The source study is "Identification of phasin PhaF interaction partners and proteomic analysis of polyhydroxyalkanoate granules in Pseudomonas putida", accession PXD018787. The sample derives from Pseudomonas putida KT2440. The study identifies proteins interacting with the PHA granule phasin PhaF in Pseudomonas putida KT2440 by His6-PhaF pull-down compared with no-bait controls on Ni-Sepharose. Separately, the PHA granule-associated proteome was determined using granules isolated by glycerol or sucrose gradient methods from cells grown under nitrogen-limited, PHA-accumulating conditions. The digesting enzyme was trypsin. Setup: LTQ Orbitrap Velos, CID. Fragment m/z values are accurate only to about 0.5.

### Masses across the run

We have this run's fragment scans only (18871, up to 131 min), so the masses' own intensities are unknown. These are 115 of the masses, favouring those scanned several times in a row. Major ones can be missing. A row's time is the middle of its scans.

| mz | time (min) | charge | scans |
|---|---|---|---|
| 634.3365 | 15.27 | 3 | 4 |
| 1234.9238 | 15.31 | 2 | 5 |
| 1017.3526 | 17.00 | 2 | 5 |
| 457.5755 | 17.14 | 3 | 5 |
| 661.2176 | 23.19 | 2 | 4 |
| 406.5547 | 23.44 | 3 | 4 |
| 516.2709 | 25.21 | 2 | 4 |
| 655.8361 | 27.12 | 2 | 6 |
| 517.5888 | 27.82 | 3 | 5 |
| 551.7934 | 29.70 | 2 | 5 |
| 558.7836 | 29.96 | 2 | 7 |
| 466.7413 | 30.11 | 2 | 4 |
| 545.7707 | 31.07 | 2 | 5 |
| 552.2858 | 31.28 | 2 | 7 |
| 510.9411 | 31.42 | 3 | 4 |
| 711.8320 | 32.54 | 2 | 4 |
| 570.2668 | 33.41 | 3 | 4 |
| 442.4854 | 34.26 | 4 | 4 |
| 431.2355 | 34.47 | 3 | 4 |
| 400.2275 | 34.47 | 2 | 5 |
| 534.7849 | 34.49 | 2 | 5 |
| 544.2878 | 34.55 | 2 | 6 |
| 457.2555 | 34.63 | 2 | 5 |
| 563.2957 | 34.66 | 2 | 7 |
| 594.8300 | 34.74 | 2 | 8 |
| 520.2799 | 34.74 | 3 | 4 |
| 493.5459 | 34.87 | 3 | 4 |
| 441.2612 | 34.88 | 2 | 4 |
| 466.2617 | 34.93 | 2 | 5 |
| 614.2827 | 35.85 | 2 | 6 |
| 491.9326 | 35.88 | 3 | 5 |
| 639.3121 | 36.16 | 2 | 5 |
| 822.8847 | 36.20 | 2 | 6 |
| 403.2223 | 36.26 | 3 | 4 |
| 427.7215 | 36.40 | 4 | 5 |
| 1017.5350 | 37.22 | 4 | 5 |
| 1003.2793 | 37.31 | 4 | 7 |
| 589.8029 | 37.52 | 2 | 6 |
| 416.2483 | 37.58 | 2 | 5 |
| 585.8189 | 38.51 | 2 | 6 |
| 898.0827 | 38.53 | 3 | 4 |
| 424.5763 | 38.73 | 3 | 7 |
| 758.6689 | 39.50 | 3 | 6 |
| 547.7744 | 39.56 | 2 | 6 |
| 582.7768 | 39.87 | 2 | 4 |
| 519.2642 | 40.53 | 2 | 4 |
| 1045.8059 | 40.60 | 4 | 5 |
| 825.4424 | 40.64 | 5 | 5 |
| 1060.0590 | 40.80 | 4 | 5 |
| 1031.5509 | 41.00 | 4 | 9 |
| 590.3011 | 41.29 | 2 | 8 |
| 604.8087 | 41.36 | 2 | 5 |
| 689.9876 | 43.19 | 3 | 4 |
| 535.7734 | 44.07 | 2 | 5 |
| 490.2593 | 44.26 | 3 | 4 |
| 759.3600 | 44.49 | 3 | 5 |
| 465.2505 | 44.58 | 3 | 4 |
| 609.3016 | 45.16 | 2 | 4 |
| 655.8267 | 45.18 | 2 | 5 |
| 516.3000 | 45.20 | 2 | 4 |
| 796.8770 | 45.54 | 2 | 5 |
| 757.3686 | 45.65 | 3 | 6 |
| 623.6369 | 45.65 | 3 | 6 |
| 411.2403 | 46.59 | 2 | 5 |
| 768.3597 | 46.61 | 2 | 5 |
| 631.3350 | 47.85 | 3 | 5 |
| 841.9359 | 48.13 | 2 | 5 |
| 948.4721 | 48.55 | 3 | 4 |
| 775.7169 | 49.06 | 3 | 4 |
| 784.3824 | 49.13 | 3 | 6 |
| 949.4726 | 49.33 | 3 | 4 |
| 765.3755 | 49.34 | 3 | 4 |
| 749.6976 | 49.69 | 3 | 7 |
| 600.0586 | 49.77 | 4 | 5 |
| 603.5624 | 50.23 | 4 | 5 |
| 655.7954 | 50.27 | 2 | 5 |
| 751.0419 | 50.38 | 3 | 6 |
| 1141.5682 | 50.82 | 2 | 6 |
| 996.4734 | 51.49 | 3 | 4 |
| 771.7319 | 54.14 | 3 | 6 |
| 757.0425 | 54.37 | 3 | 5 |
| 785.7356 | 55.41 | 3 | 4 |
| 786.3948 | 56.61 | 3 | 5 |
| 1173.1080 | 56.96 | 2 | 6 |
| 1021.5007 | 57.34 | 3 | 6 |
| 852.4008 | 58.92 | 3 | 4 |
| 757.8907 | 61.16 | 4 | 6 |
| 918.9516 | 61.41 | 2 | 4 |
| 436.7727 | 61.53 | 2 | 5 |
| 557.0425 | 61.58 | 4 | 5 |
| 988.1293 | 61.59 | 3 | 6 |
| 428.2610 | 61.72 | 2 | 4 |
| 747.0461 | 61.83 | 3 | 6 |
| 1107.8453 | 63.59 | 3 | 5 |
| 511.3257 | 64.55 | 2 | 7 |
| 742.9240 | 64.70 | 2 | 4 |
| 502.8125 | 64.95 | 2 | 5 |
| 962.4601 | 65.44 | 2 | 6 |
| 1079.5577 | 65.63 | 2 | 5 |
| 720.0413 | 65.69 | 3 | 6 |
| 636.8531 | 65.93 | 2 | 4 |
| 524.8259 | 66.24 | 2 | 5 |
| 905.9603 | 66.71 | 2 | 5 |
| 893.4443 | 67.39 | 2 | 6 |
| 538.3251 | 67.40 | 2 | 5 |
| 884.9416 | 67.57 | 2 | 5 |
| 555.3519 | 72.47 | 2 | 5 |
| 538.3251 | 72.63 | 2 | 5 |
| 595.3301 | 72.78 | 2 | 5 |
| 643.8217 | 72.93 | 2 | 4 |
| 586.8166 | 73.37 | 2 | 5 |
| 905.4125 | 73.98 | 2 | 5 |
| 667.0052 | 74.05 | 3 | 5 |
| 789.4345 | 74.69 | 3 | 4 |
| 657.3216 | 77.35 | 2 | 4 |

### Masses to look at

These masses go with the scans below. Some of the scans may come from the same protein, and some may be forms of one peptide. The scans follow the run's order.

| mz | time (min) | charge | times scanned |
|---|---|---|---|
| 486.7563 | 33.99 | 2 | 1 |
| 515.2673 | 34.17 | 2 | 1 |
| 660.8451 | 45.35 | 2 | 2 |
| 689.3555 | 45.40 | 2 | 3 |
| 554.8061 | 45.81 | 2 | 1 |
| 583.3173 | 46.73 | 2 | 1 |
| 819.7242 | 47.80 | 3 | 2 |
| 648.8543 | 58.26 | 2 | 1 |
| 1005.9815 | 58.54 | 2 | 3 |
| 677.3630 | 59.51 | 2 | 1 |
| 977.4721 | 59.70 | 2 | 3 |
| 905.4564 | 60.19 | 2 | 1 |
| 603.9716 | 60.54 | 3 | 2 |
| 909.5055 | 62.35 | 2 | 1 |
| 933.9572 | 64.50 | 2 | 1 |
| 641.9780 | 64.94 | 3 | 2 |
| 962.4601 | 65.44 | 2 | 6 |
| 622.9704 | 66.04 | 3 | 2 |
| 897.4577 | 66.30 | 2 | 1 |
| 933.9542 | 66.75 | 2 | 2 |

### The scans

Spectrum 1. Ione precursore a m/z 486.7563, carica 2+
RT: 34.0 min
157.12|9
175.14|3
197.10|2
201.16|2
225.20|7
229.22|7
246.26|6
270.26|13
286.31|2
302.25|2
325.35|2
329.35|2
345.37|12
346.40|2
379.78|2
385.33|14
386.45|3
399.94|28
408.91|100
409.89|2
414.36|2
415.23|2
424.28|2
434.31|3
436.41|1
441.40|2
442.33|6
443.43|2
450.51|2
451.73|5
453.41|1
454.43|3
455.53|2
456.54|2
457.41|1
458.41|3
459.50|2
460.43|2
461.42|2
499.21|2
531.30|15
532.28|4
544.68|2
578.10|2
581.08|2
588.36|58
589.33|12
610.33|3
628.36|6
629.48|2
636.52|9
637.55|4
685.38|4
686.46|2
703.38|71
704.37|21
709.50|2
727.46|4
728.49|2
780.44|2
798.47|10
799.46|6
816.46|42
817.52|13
Suggested sequence: GVLDGGEVAR (confidence 0.99)
Matched peaks: 408.91 y8(2+), 703.38 y7, 588.36 y6, 816.46 y8, 399.94 y8-H2O(2+), 704.37 y7 M+1, 531.30 y5, 385.33 b4, 817.52 y8 M+1, 270.26 b3, 589.33 y6 M+1, 345.37 y3, 798.47 b9, 157.12 b2, 229.22 y2-NH3, 442.33 b5, 246.26 y2, 628.36 b7, 727.46 b8, 685.38 y7-H2O, 532.28 y5 M+1, 386.45 b4 M+1, 458.41 y9(2+), 610.33 b7-H2O, 175.14 y1, 499.21 b6, 728.49 b8 M+1, 629.48 b7 M+1, 443.43 b5 M+1

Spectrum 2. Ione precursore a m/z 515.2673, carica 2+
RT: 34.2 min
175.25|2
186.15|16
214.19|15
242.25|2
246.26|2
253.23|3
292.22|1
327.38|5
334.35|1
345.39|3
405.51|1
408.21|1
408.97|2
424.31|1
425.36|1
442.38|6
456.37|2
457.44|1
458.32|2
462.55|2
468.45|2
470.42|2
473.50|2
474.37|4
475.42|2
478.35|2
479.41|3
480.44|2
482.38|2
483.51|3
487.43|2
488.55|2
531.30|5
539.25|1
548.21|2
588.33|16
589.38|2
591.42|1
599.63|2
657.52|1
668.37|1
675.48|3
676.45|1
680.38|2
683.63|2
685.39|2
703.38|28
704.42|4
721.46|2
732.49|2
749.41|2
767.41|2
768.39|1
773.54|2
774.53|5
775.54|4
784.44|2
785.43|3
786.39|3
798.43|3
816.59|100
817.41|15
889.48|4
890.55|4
Compared with scan 1, this peptide measures about 57.02 Da heavier. Recurring here: that scan's y3, y5, y6, y7, y8 and y8(2+). Moved by the same mass: that scan's b2 to 214.19, b4 to 442.38.
Suggested sequence: (cam)-GVLDGGEVAR (confidence 0.70)
Matched peaks: 816.59 y8, 703.38 y7, 186.15 a2, 588.33 y6, 214.19 b2, 817.41 y8 M+1, 442.38 b4, 531.30 y5, 704.42 y7 M+1, 474.37 y4, 798.43 y8-H2O, 345.39 y3, 456.37 y4-H2O, 589.38 y6 M+1, 408.97 y8(2+), 475.42 y4 M+1

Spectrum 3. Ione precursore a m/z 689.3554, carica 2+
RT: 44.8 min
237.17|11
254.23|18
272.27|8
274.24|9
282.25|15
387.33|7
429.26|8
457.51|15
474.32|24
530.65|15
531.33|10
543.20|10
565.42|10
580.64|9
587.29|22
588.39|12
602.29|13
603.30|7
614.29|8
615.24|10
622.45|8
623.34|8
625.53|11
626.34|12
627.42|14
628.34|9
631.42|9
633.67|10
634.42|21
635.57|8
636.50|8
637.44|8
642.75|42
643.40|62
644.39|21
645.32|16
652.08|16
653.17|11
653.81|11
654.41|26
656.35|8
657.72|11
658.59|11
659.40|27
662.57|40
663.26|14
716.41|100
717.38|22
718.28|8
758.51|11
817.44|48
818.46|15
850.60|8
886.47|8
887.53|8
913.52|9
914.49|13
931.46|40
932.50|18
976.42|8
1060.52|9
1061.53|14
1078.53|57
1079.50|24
Suggested sequence: E(cam)LFNTGGQSLVR (confidence 0.55); else (cam)-ELFNTGGQSLVR (confidence 0.15)
Same sequence; the site is what is uncertain.
Matched peaks, assuming the first: 716.41 y7, 1078.53 y10, 817.44 y8, 931.46 y9, 659.40 y6, 474.32 y4, 1079.50 y10 M+1, 717.38 y7 M+1, 634.42 a5, 932.50 y9 M+1, 818.46 y8 M+1, 1061.53 y10-NH3, 602.29 y5, 914.49 y9-NH3, 543.20 b4-H2O, 913.52 y9-H2O, 1060.52 y10-H2O, 274.24 y2, 429.26 b3-H2O, 272.27 a2, 886.47 b8-H2O, 387.33 y3

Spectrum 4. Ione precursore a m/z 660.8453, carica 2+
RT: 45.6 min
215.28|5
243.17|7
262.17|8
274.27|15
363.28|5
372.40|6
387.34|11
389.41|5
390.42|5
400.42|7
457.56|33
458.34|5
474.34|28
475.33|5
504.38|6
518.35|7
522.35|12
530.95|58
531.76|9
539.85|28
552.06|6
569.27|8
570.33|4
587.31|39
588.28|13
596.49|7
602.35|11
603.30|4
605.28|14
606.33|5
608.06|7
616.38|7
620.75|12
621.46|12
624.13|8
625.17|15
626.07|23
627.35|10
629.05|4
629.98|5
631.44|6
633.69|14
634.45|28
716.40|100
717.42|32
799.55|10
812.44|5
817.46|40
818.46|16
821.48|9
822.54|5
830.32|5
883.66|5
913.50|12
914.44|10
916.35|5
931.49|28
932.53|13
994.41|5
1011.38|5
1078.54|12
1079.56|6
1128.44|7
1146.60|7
Suggested sequence: ELFNTGGQSLVR (confidence 0.99)
Matched peaks: 716.40 y7, 530.95 y10-H2O(2+), 817.46 y8, 587.31 b5-H2O, 717.42 y7 M+1, 931.49 y9, 539.85 y10(2+), 474.34 y4, 818.46 y8 M+1, 274.27 y2, 605.28 b5, 932.53 y9 M+1, 913.50 y9-H2O, 1078.54 y10, 387.34 y3, 602.35 y5, 243.17 b2, 596.49 y11(2+), 1146.60 b11, 1079.56 y10 M+1, 504.38 b4, 475.33 y4 M+1, 830.32 b8-NH3, 215.28 a2, 606.33 b5 M+1, 916.35 b9-H2O, 603.30 y5 M+1

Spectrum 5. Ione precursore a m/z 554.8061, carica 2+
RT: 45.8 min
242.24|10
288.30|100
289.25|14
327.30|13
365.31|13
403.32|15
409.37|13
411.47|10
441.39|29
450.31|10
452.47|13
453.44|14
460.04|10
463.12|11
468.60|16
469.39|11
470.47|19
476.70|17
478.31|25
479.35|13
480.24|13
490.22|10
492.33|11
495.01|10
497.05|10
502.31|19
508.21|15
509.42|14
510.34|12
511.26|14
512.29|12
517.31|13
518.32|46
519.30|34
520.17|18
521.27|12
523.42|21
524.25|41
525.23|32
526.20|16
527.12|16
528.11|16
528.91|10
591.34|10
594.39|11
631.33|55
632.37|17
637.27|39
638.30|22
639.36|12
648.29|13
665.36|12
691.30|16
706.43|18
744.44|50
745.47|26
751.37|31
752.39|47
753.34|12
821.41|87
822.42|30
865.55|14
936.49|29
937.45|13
Suggested sequence: GVAHLLDDLR (confidence 0.99)
Matched peaks: 288.30 y2, 821.41 b8, 631.33 y5, 744.44 y6, 518.32 y4, 822.42 b8 M+1, 441.39 y7(2+), 745.47 y6 M+1, 478.31 b5, 706.43 b7, 632.37 y5 M+1, 403.32 y3, 365.31 b4, 591.34 b6

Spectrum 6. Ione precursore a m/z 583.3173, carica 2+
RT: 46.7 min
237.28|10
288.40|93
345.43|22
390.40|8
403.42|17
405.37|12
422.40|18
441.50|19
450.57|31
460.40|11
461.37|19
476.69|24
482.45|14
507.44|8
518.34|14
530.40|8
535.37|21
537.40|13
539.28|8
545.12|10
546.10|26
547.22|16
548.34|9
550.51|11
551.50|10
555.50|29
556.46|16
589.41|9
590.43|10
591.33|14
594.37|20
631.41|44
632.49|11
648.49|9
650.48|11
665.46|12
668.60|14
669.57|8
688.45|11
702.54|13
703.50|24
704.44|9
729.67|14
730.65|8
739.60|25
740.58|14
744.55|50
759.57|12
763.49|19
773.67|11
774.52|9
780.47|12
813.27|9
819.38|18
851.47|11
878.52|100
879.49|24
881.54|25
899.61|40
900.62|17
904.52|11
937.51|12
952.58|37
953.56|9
Relative to scan 5, the neutral mass is about 57.02 Da heavier. Shared peaks include that scan's y2, y3, y4, y5, y6 and y7(2+). Moved by the same mass: that scan's b4 to 422.40, b5 to 535.37, b6 to 648.49, b7 to 763.49, b8 to 878.52.
Suggested sequence: (cam)-GVAHLLDDLR (confidence 0.65)
Matched peaks: 878.52 b8, 288.40 y2, 744.55 y6, 631.41 y5, 952.58 y8, 881.54 y7, 879.49 b8 M+1, 535.37 b5, 441.50 y7(2+), 763.49 b7, 422.40 b4, 403.42 y3, 518.34 y4, 632.49 y5 M+1, 648.49 b6, 953.56 y8 M+1

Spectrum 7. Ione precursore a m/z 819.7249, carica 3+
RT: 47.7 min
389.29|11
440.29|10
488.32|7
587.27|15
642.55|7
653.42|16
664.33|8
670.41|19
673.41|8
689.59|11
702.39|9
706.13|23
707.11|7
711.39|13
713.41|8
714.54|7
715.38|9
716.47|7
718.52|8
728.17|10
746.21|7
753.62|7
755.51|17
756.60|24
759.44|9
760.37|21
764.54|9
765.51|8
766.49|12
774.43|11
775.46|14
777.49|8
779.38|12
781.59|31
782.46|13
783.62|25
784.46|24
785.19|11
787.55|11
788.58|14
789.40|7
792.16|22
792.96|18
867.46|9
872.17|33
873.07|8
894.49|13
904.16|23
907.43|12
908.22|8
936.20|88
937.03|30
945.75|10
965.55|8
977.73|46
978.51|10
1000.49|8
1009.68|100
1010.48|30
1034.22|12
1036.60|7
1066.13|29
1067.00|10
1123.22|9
Suggested sequence: DPNLM(ox)GAC(cam)AGGLTM(ox)AALQGHLQAK (confidence 0.99)
Matched peaks: 1009.68 y20(2+), 936.20 y19(2+), 872.17 y17(2+), 781.59 y7, 1066.13 y21(2+), 756.60 y15(2+), 792.16 y16(2+), 653.42 y6, 587.27 b5 or b12(2+), 711.39 b14(2+) or y21(3+), 894.49 y8, 907.43 y18(2+), 440.29 b4, 728.17 y14(2+), 1123.22 y22(2+), 715.38 b7, 965.55 y9, 673.41 y20(3+), 1036.60 y10

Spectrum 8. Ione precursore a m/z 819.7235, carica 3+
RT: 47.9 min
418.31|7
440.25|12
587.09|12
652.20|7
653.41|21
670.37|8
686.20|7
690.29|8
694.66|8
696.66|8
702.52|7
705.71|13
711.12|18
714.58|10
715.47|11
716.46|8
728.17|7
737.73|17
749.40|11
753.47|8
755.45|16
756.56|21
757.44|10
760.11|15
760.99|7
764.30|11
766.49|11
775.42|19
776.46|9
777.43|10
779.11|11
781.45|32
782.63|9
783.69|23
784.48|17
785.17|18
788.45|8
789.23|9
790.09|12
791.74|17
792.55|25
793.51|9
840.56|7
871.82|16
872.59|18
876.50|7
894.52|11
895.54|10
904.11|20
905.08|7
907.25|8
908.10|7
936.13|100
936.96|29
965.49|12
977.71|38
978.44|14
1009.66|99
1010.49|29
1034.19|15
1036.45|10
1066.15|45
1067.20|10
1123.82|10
The same precursor as scan 7 and at about the same time. The peaks in common include that scan's y9, y10, y14(2+), y15(2+), y17(2+), y19(2+), y20(2+) and y21(2+).
Suggested sequence: DPNLM(ox)GAC(cam)AGGLTM(ox)AALQGHLQAK (confidence 0.99)
Matched peaks: 936.13 y19(2+), 1009.66 y20(2+), 1066.15 y21(2+), 781.45 y7, 756.56 y15(2+), 653.41 y6, 871.82 y17(2+), 587.09 b5 or b12(2+), 440.25 b4, 965.49 y9, 894.52 y8, 715.47 b7, 1036.45 y10, 690.29 y13-H2O(2+), 728.17 y14(2+), 702.52 b14-H2O(2+), 876.50 y8-H2O

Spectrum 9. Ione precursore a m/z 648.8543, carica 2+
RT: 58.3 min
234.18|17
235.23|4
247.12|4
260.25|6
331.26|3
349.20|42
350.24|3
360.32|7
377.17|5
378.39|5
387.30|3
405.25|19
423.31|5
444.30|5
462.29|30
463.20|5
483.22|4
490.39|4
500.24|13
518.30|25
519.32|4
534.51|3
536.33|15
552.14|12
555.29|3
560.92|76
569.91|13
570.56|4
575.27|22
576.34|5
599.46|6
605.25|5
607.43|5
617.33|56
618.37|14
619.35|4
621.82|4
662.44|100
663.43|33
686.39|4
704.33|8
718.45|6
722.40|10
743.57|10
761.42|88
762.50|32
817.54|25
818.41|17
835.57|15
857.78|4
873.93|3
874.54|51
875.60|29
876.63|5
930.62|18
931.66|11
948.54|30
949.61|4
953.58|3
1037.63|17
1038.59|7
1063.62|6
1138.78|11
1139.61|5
Suggested sequence: SATYLVSLLDSK (confidence 0.99)
Matched peaks: 662.44 y6, 761.42 y7, 560.92 y10-H2O(2+), 617.33 b6-H2O, 874.54 y8, 349.20 y3, 663.43 y6 M+1, 762.50 y7 M+1, 462.29 y4, 948.54 b9, 875.60 y8 M+1, 518.30 b5-H2O, 817.54 b8-H2O, 575.27 y5, 405.25 b4-H2O, 930.62 b9-H2O, 234.18 y2, 1037.63 y9, 818.41 b8-H2O M+1, 536.33 b5, 835.57 b8, 618.37 b6-H2O M+1, 569.91 y10(2+), 931.66 b9-H2O M+1, 1138.78 y10, 722.40 b7, 704.33 b7-H2O, 1038.59 y9 M+1, 1063.62 b10, 260.25 b3, 463.20 y4 M+1, 607.43 a6, 576.34 y5 M+1, 1139.61 y10 M+1, 423.31 b4, 444.30 y4-H2O, 949.61 b9 M+1, 331.26 y3-H2O, 350.24 y3 M+1

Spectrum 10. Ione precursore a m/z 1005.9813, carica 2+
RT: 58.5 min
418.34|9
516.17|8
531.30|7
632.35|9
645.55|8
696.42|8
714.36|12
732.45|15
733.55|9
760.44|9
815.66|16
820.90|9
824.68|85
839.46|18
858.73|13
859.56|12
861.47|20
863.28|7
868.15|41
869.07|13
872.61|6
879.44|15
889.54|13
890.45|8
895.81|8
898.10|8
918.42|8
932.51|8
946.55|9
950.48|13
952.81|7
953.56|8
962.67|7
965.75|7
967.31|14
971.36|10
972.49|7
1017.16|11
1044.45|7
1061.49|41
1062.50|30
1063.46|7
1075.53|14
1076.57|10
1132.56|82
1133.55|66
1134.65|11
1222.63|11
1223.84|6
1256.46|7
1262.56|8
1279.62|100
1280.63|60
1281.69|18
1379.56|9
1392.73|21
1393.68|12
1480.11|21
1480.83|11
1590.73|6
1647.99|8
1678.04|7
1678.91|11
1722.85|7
Suggested sequence: FESPASLFAD(cam)EQTIEAAK (confidence 0.60); else FESPASLFADE(cam)QTIEAAK (confidence 0.15)
Same sequence; the site is what is uncertain.
Matched peaks, assuming the first: 1279.62 y11, 824.68 y15(2+), 1132.56 y10, 1133.55 y10 M+1, 1280.63 y11 M+1, 868.15 y16(2+), 1061.49 y9, 1062.50 y9 M+1, 1392.73 y12, 861.47 b8-H2O, 815.66 y15-H2O(2+), 732.45 b7, 879.44 b8, 950.48 b9, 889.54 y8, 1393.68 y12 M+1, 714.36 b7-H2O, 632.35 y6, 418.34 y4, 1379.56 b12, 760.44 y7, 890.45 y8 M+1, 1262.56 y11-NH3, 531.30 y5, 1044.45 y9-NH3, 1722.85 b15

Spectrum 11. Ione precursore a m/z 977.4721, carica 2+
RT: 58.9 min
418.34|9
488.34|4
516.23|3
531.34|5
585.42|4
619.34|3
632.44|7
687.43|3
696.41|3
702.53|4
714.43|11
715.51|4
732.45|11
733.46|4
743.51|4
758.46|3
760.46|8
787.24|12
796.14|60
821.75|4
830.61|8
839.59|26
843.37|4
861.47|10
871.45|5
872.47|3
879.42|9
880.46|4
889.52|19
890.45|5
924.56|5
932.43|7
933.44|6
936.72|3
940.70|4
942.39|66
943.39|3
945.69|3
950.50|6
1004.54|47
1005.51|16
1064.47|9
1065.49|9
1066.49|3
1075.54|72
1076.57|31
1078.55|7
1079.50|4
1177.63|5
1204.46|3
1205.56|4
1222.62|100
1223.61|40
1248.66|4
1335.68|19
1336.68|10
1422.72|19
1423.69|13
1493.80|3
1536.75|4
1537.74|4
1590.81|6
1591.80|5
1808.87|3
Suggested sequence: FESPASLFADEQTIEAAK (confidence 0.99)
Matched peaks: 1222.62 y11, 1075.54 y10, 796.14 y15(2+), 1004.54 y9, 1223.61 y11 M+1, 1076.57 y10 M+1, 839.59 y16(2+), 1422.72 y13, 889.52 y8, 1335.68 y12, 1005.51 y9 M+1, 1423.69 b13, 714.43 b7-H2O, 732.45 b7, 1336.68 y12 M+1, 861.47 b8-H2O, 879.42 b8, 418.34 y4, 1065.49 b10, 760.46 y7, 632.44 y6, 932.43 b9-H2O, 1590.81 y15, 950.50 b9, 871.45 y8-H2O, 890.45 y8 M+1, 531.34 y5, 1591.80 y15 M+1, 1536.75 b14, 733.46 b7 M+1, 743.51 y7-NH3, 880.46 b8 M+1, 1205.56 y11-NH3, 1537.74 b14 M+1, 715.51 b7-H2O M+1, 1066.49 b10 M+1, 1493.80 y14, 619.34 b6

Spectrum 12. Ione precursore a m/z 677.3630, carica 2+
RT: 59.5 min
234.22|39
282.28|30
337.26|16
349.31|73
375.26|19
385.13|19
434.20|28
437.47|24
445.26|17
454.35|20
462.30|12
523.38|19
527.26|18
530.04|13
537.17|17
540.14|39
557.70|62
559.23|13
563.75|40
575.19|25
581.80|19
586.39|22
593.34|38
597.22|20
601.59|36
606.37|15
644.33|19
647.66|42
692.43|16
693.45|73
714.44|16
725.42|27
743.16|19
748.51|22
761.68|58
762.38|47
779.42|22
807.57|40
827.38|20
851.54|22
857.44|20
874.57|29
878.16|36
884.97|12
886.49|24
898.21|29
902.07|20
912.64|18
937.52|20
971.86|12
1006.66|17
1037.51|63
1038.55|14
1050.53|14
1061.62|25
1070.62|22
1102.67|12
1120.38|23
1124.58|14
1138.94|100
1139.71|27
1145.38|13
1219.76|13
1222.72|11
Relative to scan 9, this peptide measures about 57.02 Da heavier. The peaks in common include scan 9's y2, y3, y7, y9 and y10. Shifted by that mass: that scan's b5 to 593.34, b7 to 779.42.
Suggested sequence: (cam)-SATYLVSLLDSK (confidence 0.70)
Matched peaks: 1138.94 y10, 349.31 y3, 1037.51 y9, 761.68 y7, 234.22 y2, 593.34 b5, 874.57 y8 or b8-H2O, 575.19 b5-H2O or y5, 779.42 b7, 445.26 y4-NH3, 692.43 b6, 1038.55 y9 M+1, 462.30 y4 or b4-H2O, 1102.67 b10-H2O

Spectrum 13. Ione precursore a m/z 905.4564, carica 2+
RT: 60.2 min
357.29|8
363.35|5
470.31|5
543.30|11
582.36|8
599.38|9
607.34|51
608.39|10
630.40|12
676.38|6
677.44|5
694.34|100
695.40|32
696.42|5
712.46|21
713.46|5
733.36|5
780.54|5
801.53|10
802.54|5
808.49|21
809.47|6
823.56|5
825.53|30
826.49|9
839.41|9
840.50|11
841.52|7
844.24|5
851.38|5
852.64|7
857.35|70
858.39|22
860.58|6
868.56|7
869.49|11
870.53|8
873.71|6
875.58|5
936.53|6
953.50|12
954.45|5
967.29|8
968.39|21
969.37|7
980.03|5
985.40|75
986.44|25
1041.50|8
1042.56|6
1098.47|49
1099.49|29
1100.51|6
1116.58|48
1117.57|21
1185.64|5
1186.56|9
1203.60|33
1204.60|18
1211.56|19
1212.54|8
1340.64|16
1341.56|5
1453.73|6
Suggested sequence: NELLELIQYSPM(ox)SEK (confidence 0.90)
Matched peaks: 694.34 y6, 985.40 y8, 857.35 y7, 607.34 y5, 1098.47 y9, 1116.58 b9, 1203.60 b10, 695.40 y6 M+1, 825.53 b7, 1099.49 y9 M+1, 986.44 y8 M+1, 858.39 y7 M+1, 968.39 y8-NH3, 1117.57 b9 M+1, 712.46 b6, 808.49 b7-NH3, 1211.56 y10, 1204.60 b10 M+1, 1340.64 y11, 953.50 b8, 608.39 y5 M+1, 1186.56 b10-NH3, 826.49 b7 M+1, 599.38 b5, 839.41 y14-H2O(2+) or y7-H2O, 1212.54 y10 M+1, 582.36 b5-NH3, 357.29 b3, 969.37 y8-NH3 M+1, 936.53 b8-NH3, 676.38 y6-H2O, 1453.73 y12, 809.47 b7-NH3 M+1, 1341.56 y11 M+1, 1185.64 b10-H2O, 954.45 b8 M+1, 470.31 b4, 363.35 y3, 713.46 b6 M+1

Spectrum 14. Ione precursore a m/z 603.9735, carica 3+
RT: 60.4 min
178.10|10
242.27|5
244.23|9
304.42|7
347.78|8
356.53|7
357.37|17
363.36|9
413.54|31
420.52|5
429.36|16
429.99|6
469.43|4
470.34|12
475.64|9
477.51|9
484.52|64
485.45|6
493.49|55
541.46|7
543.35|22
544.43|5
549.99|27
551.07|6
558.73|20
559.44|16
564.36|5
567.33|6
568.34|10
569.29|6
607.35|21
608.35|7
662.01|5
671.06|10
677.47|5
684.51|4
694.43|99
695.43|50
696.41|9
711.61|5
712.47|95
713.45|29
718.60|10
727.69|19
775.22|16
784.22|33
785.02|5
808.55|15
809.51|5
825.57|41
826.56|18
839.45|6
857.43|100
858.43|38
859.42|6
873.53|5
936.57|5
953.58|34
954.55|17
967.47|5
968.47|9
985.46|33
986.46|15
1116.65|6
The same neutral mass as scan 13, in a different charge state and at about the same time. Shared peaks include that scan's b7, b8, b9, y3, y5, y6, y7 and y8.
Suggested sequence: NELLELIQYSPM(ox)SEK (confidence 0.90)
Matched peaks: 857.43 y7, 694.43 y6, 712.47 b6, 493.49 y8(2+), 695.43 y6 M+1, 825.57 b7, 858.43 y7 M+1, 953.58 b8, 784.22 y13(2+), 985.46 y8, 413.54 b7(2+), 713.45 b6 M+1, 549.99 y9(2+) or b9-H2O(2+), 607.35 y5, 558.73 b9(2+), 727.69 y12(2+), 826.56 b7 M+1, 357.37 b3, 954.55 b8 M+1, 775.22 y13-H2O(2+), 429.36 y7(2+), 808.55 b7-NH3, 986.46 y8 M+1, 470.34 b4, 718.60 y12-H2O(2+), 671.06 y11(2+), 968.47 y8-NH3, 363.36 y3, 477.51 b8(2+), 244.23 b2, 347.78 y6(2+), 608.35 y5 M+1, 304.42 y5(2+), 1116.65 b9, 809.51 b7-NH3 M+1, 662.01 y11-H2O(2+), 936.57 b8-NH3, 967.47 y8-H2O, 684.51 a6

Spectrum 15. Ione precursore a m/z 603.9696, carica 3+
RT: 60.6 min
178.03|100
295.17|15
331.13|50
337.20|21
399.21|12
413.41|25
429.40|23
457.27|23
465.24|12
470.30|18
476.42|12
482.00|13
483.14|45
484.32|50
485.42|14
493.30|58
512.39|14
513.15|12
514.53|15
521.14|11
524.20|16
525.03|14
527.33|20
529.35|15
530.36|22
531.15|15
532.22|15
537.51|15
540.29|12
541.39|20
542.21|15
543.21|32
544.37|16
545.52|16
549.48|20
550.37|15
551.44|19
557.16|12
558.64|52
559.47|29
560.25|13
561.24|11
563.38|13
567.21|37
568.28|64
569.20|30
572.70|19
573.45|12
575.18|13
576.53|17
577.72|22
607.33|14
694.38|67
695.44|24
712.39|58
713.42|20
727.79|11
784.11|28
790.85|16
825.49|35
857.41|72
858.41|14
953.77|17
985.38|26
The same neutral mass as scan 13, at another charge and at about the same time. The peaks in common include scan 13's b4, b6, b7, y5, y6, y7 and y8.
Suggested sequence: NELLELIQYSPM(ox)SEK (confidence 0.98)
Matched peaks: 857.41 y7, 694.38 y6, 493.30 y8(2+), 712.39 b6, 558.64 b9(2+), 825.49 b7, 784.11 y13(2+), 985.38 y8, 413.41 b7(2+), 695.44 y6 M+1, 429.40 y7(2+), 713.42 b6 M+1, 470.30 b4, 858.41 y7 M+1, 607.33 y5

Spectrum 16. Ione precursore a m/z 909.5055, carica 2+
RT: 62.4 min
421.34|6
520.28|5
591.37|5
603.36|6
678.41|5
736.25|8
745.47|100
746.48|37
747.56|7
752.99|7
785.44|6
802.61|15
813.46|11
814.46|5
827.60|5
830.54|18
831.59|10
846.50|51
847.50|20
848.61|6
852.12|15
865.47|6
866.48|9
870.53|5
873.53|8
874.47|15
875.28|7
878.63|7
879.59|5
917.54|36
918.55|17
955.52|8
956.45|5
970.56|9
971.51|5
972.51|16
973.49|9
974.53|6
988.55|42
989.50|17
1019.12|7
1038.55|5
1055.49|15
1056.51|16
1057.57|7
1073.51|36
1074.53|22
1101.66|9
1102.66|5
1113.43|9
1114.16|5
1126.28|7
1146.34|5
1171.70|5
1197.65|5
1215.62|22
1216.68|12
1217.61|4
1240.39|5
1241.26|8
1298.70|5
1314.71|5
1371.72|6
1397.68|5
Suggested sequence: AFEVGVNLAATPGAVVFR (confidence 0.90)
Matched peaks: 745.47 y7, 846.50 y8, 988.55 y10, 746.48 y7 M+1, 1073.51 b11, 917.54 y9, 1215.62 y12, 1074.53 b11 M+1, 847.50 y8 M+1, 830.54 b8, 989.50 y10 M+1, 918.55 y9 M+1, 972.51 b10, 1056.51 b11-NH3, 1055.49 b11-H2O, 874.47 y17(2+), 1216.68 y12 M+1, 813.46 b8-NH3, 831.59 b8 M+1, 1101.66 y11, 970.56 y10-H2O, 973.49 b10 M+1, 873.53 a9, 955.52 b10-NH3, 1057.57 b11-NH3 M+1, 1371.72 y14, 603.36 b6, 421.34 y3, 1102.66 y11 M+1, 956.45 b10-NH3 M+1, 814.46 b8-NH3 M+1, 1314.71 y13, 1298.70 b14, 1197.65 y12-H2O, 520.28 y4, 591.37 y5, 1397.68 b15

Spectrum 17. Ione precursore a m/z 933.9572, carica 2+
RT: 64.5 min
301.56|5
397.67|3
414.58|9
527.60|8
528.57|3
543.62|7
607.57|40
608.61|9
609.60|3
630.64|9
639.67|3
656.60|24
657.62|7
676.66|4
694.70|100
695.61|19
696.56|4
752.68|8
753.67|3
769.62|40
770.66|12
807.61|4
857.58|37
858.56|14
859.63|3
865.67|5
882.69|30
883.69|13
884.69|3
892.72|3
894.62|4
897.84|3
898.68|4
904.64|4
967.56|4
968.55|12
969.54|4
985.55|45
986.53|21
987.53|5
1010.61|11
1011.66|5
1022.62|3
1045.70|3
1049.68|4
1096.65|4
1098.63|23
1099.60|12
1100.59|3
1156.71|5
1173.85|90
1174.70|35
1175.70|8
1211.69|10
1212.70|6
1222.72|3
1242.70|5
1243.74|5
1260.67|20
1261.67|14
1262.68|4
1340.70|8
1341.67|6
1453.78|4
Relative to scan 14, the neutral mass is about 57.00 Da heavier. Recurring here: scan 14's y5, y6, y7 and y8. Shifted by that mass: that scan's b3 to 414.58, b4 to 527.60, b6 to 769.62, b7 to 882.69, b8 to 1010.61.
Suggested sequence: (cam)-NELLELIQYSPM(ox)SEK (confidence 0.65); else NE(cam)LLELIQYSPM(ox)SEK (confidence 0.05)
Same sequence; the site is what is uncertain.
Matched peaks, assuming the first: 694.70 y6, 1173.85 b9, 985.55 y8, 607.57 y5, 769.62 b6, 857.58 y7, 1174.70 b9 M+1, 882.69 b7, 656.60 b5, 1098.63 y9, 986.53 y8 M+1, 1260.67 b10, 695.61 y6 M+1, 858.56 y7 M+1, 1261.67 b10 M+1, 883.69 b7 M+1, 968.55 y8-NH3, 1099.60 y9 M+1, 770.66 b6 M+1, 1010.61 b8, 1211.69 y10, 608.61 y5 M+1, 414.58 b3, 527.60 b4, 752.68 b6-NH3, 657.62 b5 M+1, 1212.70 y10 M+1, 1242.70 b10-H2O, 1011.66 b8 M+1, 1156.71 b9-NH3, 865.67 b7-NH3, 969.54 y8-NH3 M+1, 967.56 y8-H2O, 1453.78 y12, 528.57 b4 M+1, 753.67 b6-NH3 M+1, 639.67 b5-NH3

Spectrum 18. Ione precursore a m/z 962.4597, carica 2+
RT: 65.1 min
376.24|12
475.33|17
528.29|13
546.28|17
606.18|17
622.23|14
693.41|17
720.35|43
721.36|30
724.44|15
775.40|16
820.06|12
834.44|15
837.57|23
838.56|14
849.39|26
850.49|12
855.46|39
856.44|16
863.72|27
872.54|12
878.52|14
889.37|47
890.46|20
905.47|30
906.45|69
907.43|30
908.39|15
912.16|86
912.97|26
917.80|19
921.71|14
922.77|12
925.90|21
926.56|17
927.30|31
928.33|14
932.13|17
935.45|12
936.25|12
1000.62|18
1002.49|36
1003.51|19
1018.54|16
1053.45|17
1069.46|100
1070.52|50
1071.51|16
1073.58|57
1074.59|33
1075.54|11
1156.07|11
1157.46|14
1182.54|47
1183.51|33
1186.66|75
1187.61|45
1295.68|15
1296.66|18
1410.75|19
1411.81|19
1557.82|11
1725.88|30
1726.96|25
Suggested sequence: TPPAFDILYWNAD(cam)STR (confidence 0.70)
Matched peaks: 1069.46 y8, 912.16 y15(2+), 1186.66 b10-H2O, 906.45 y7, 1070.52 y8 M+1, 889.37 y7-NH3, 1182.54 y9, 1187.61 b10-H2O M+1, 720.35 y6, 855.46 b8, 1183.51 y9 M+1, 907.43 y7 M+1, 1725.88 y14, 863.72 y14(2+), 1726.96 y14 M+1, 890.46 y7-NH3 M+1, 1411.81 y11 M+1, 1410.75 y11, 1000.62 b9-H2O, 606.18 y5, 856.44 b8 M+1, 1018.54 b9, 724.44 b7-H2O, 1295.68 y10, 1557.82 y12

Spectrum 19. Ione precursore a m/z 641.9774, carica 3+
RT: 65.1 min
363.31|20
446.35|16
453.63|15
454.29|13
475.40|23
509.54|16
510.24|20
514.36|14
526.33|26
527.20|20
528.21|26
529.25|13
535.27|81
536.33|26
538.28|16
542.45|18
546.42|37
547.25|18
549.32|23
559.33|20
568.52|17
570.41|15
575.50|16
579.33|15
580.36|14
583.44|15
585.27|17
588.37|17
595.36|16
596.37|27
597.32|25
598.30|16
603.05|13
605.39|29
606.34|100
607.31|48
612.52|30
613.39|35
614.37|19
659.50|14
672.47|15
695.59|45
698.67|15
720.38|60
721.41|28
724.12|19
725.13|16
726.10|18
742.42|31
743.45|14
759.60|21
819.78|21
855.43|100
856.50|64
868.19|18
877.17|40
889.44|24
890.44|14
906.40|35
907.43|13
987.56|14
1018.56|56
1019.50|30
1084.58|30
Suggested sequence: TPPAFDILYWNAD(cam)STR (confidence 0.75)
Matched peaks: 606.34 y5, 855.43 b8, 535.27 y4, 856.50 b8 M+1, 720.38 y6, 1018.56 b9, 607.31 y5 M+1, 695.59 b12(2+), 906.40 y7, 742.42 b7, 1019.50 b9 M+1, 721.41 y6 M+1, 536.33 y4 M+1, 889.44 y7-NH3, 363.31 y3, 510.24 b9(2+), 890.44 y7-NH3 M+1, 743.45 b7 M+1, 514.36 b5, 907.43 y7 M+1, 603.05 b10(2+)

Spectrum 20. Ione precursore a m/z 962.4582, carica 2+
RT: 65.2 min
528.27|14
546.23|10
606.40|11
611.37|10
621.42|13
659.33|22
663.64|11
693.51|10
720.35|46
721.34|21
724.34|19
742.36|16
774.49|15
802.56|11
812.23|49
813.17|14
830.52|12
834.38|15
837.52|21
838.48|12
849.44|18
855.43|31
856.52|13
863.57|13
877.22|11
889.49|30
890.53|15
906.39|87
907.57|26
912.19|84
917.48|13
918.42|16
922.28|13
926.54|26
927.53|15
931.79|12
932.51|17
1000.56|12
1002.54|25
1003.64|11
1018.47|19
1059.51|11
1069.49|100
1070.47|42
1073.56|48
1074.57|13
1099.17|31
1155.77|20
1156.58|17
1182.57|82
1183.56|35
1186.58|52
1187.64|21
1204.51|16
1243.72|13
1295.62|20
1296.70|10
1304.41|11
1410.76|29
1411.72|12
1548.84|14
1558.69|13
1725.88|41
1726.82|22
Suggested sequence: TPPAFDILYWNAD(cam)STR (confidence 0.70)
Matched peaks: 1069.49 y8, 906.39 y7, 912.19 y15(2+), 1182.57 y9, 1186.58 b10-H2O, 720.35 y6, 1070.47 y8 M+1, 1725.88 y14, 1183.56 y9 M+1, 855.43 b8, 889.49 y7-NH3, 1410.76 y11, 907.57 y7 M+1, 1726.82 y14 M+1, 837.52 b8-H2O, 721.34 y6 M+1, 1187.64 b10-H2O M+1, 1295.62 y10, 1018.47 b9, 724.34 b7-H2O, 742.36 b7, 1204.51 b10, 890.53 y7-NH3 M+1, 863.57 y14(2+), 856.52 b8 M+1, 838.48 b8-H2O M+1, 1411.72 y11 M+1, 1000.56 b9-H2O, 606.40 y5, 1296.70 y10 M+1, 611.37 b6-H2O

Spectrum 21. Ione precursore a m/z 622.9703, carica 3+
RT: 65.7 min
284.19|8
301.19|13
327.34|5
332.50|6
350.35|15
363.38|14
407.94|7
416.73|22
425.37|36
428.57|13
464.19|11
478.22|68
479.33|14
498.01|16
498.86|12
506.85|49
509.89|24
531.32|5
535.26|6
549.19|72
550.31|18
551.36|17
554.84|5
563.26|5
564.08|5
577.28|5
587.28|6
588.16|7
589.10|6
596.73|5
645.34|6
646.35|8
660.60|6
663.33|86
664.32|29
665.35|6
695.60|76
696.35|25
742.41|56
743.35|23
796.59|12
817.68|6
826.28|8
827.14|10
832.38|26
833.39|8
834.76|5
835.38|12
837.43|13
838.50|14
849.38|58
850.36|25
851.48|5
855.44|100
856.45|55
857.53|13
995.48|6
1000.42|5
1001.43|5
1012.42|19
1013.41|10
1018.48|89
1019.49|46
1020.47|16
Suggested sequence: TPPAFDILYWNADSTR (confidence 0.99)
Matched peaks: 855.44 b8, 1018.48 b9, 663.33 y6, 695.60 b12(2+), 549.19 y5, 478.22 y4, 849.38 y7, 742.41 b7, 856.45 b8 M+1, 506.85 y8(2+), 1019.49 b9 M+1, 425.37 y7(2+), 664.32 y6 M+1, 832.38 y7-NH3, 850.36 y7 M+1, 509.89 b9(2+), 743.35 b7 M+1, 1012.42 y8, 550.31 y5 M+1, 479.33 y4 M+1, 428.57 b8(2+), 837.43 b8-H2O, 796.59 b14(2+), 835.38 y14(2+), 1013.41 y8 M+1, 646.35 y6-NH3, 833.39 y7-NH3 M+1, 645.34 y6-H2O, 563.26 y9(2+), 531.32 y5-H2O

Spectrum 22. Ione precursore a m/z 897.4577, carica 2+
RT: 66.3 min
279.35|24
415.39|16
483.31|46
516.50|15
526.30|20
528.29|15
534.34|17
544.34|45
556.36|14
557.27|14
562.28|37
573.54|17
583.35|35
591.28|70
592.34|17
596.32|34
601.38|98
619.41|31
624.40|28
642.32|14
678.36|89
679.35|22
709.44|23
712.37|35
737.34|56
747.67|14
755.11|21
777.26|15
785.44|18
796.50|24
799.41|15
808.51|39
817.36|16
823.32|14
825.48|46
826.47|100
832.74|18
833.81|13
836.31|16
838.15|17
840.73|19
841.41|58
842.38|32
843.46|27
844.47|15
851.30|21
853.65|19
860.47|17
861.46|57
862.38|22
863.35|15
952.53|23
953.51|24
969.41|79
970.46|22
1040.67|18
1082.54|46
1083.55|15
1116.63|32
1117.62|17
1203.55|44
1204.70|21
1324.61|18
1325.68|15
Against scan 15, the neutral mass is about 15.99 Da lighter. Recurring here: that scan's b6 and b7. Moved by the same mass: scan 15's y5 to 591.28, y6 to 678.36, y7 to 841.41, y8 to 969.41.
Suggested sequence: NELLELIQYSPMSEK (confidence 0.90)
Matched peaks: 678.36 y6, 969.41 y8, 591.28 y5, 841.41 y7, 825.48 b7, 1082.54 y9, 1203.55 b10, 712.37 b6, 1116.63 b9, 842.38 y7 M+1, 953.51 b8, 970.46 y8 M+1, 679.35 y6 M+1, 1204.70 b10 M+1, 840.73 y14(2+), 1324.61 y11, 592.34 y5 M+1, 1117.62 b9 M+1, 1083.55 y9 M+1, 1325.68 y11 M+1, 823.32 y7-H2O

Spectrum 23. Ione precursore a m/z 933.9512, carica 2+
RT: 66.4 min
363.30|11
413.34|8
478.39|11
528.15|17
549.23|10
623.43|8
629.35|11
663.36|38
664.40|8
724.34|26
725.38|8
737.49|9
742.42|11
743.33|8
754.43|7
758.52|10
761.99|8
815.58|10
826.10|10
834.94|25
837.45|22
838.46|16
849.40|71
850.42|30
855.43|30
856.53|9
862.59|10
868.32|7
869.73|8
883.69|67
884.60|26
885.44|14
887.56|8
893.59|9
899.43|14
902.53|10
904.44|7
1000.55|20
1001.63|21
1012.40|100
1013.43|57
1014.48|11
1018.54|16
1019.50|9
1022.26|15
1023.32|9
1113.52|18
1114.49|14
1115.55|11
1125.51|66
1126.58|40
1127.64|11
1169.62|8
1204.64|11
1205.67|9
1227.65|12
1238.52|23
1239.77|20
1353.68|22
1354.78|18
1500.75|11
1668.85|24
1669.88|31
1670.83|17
Same neutral mass as scan 21, at another charge. Shared peaks include scan 21's b8, b9, y4, y5, y6, y7, y8 and y14(2+).
Suggested sequence: TPPAFDILYWNADSTR (confidence 0.99)
Matched peaks: 1012.40 y8, 849.40 y7, 883.69 y15(2+), 1125.51 y9, 1013.43 y8 M+1, 1126.58 y9 M+1, 663.36 y6, 1669.88 y14 M+1, 855.43 b8, 850.42 y7 M+1, 724.34 b7-H2O, 834.94 y14(2+), 1668.85 y14, 1238.52 y10, 1353.68 y11, 837.45 b8-H2O, 1000.55 b9-H2O, 1354.78 y11 M+1, 1018.54 b9, 363.30 y3, 629.35 b6, 1204.64 b10, 1500.75 y12, 742.42 b7, 478.39 y4, 549.23 y5, 826.10 y14-H2O(2+), 1205.67 b10 M+1, 1019.50 b9 M+1, 856.53 b8 M+1, 664.40 y6 M+1

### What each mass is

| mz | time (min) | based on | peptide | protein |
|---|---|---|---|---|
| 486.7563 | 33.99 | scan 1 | GVLDGGEVAR | phaC-II |
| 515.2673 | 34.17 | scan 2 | (cam)-GVLDGGEVAR (uncertain) | phaC-II, if the peptide is right |
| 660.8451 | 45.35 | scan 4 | ELFNTGGQSLVR | phaC-II |
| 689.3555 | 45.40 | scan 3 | E(cam)LFNTGGQSLVR (uncertain) | phaC-II, if the peptide is right |
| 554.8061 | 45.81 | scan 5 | GVAHLLDDLR | phaC-II |
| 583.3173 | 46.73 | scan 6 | (cam)-GVAHLLDDLR (uncertain) | phaC-II, if the peptide is right |
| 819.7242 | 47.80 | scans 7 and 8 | DPNLM(ox)GAC(cam)AGGLTM(ox)AALQGHLQAK | phaC-II |
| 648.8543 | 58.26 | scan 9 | SATYLVSLLDSK | phaC-II |
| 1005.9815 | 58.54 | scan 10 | FESPASLFAD(cam)EQTIEAAK (uncertain) | phaC-II, if the peptide is right |
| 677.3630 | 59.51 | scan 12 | (cam)-SATYLVSLLDSK (uncertain) | phaC-II, if the peptide is right |
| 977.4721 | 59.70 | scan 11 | FESPASLFADEQTIEAAK | phaC-II |
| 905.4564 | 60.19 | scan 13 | NELLELIQYSPM(ox)SEK | phaC-II |
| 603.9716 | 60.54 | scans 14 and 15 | NELLELIQYSPM(ox)SEK | phaC-II |
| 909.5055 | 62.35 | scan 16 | AFEVGVNLAATPGAVVFR | phaC-II |
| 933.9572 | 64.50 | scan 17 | (cam)-NELLELIQYSPM(ox)SEK (uncertain) | phaC-II, if the peptide is right |
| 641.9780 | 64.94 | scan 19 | TPPAFDILYWNAD(cam)STR (uncertain) | phaC-II, if the peptide is right |
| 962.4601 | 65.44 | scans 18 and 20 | TPPAFDILYWNAD(cam)STR (uncertain) | phaC-II, if the peptide is right |
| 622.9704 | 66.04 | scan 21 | TPPAFDILYWNADSTR | phaC-II |
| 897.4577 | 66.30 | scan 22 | NELLELIQYSPMSEK | phaC-II |
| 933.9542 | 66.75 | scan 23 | TPPAFDILYWNADSTR | phaC-II |

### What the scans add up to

- Scans 1, 4, 5, 7, 8, 9, 11, 13, 14, 15, 16, 21, 22 and 23: 9 peptides of Poly(3-hydroxyalkanoate) polymerase 2 (phaC-II, Q88D23). These scans cover residues 146-167, 180-212, 289-312, 320-349, 356-365 and 389-404 of its 560 residues. Scans 2, 3, 6, 10, 12, 17, 18, 19 and 20 may belong here too.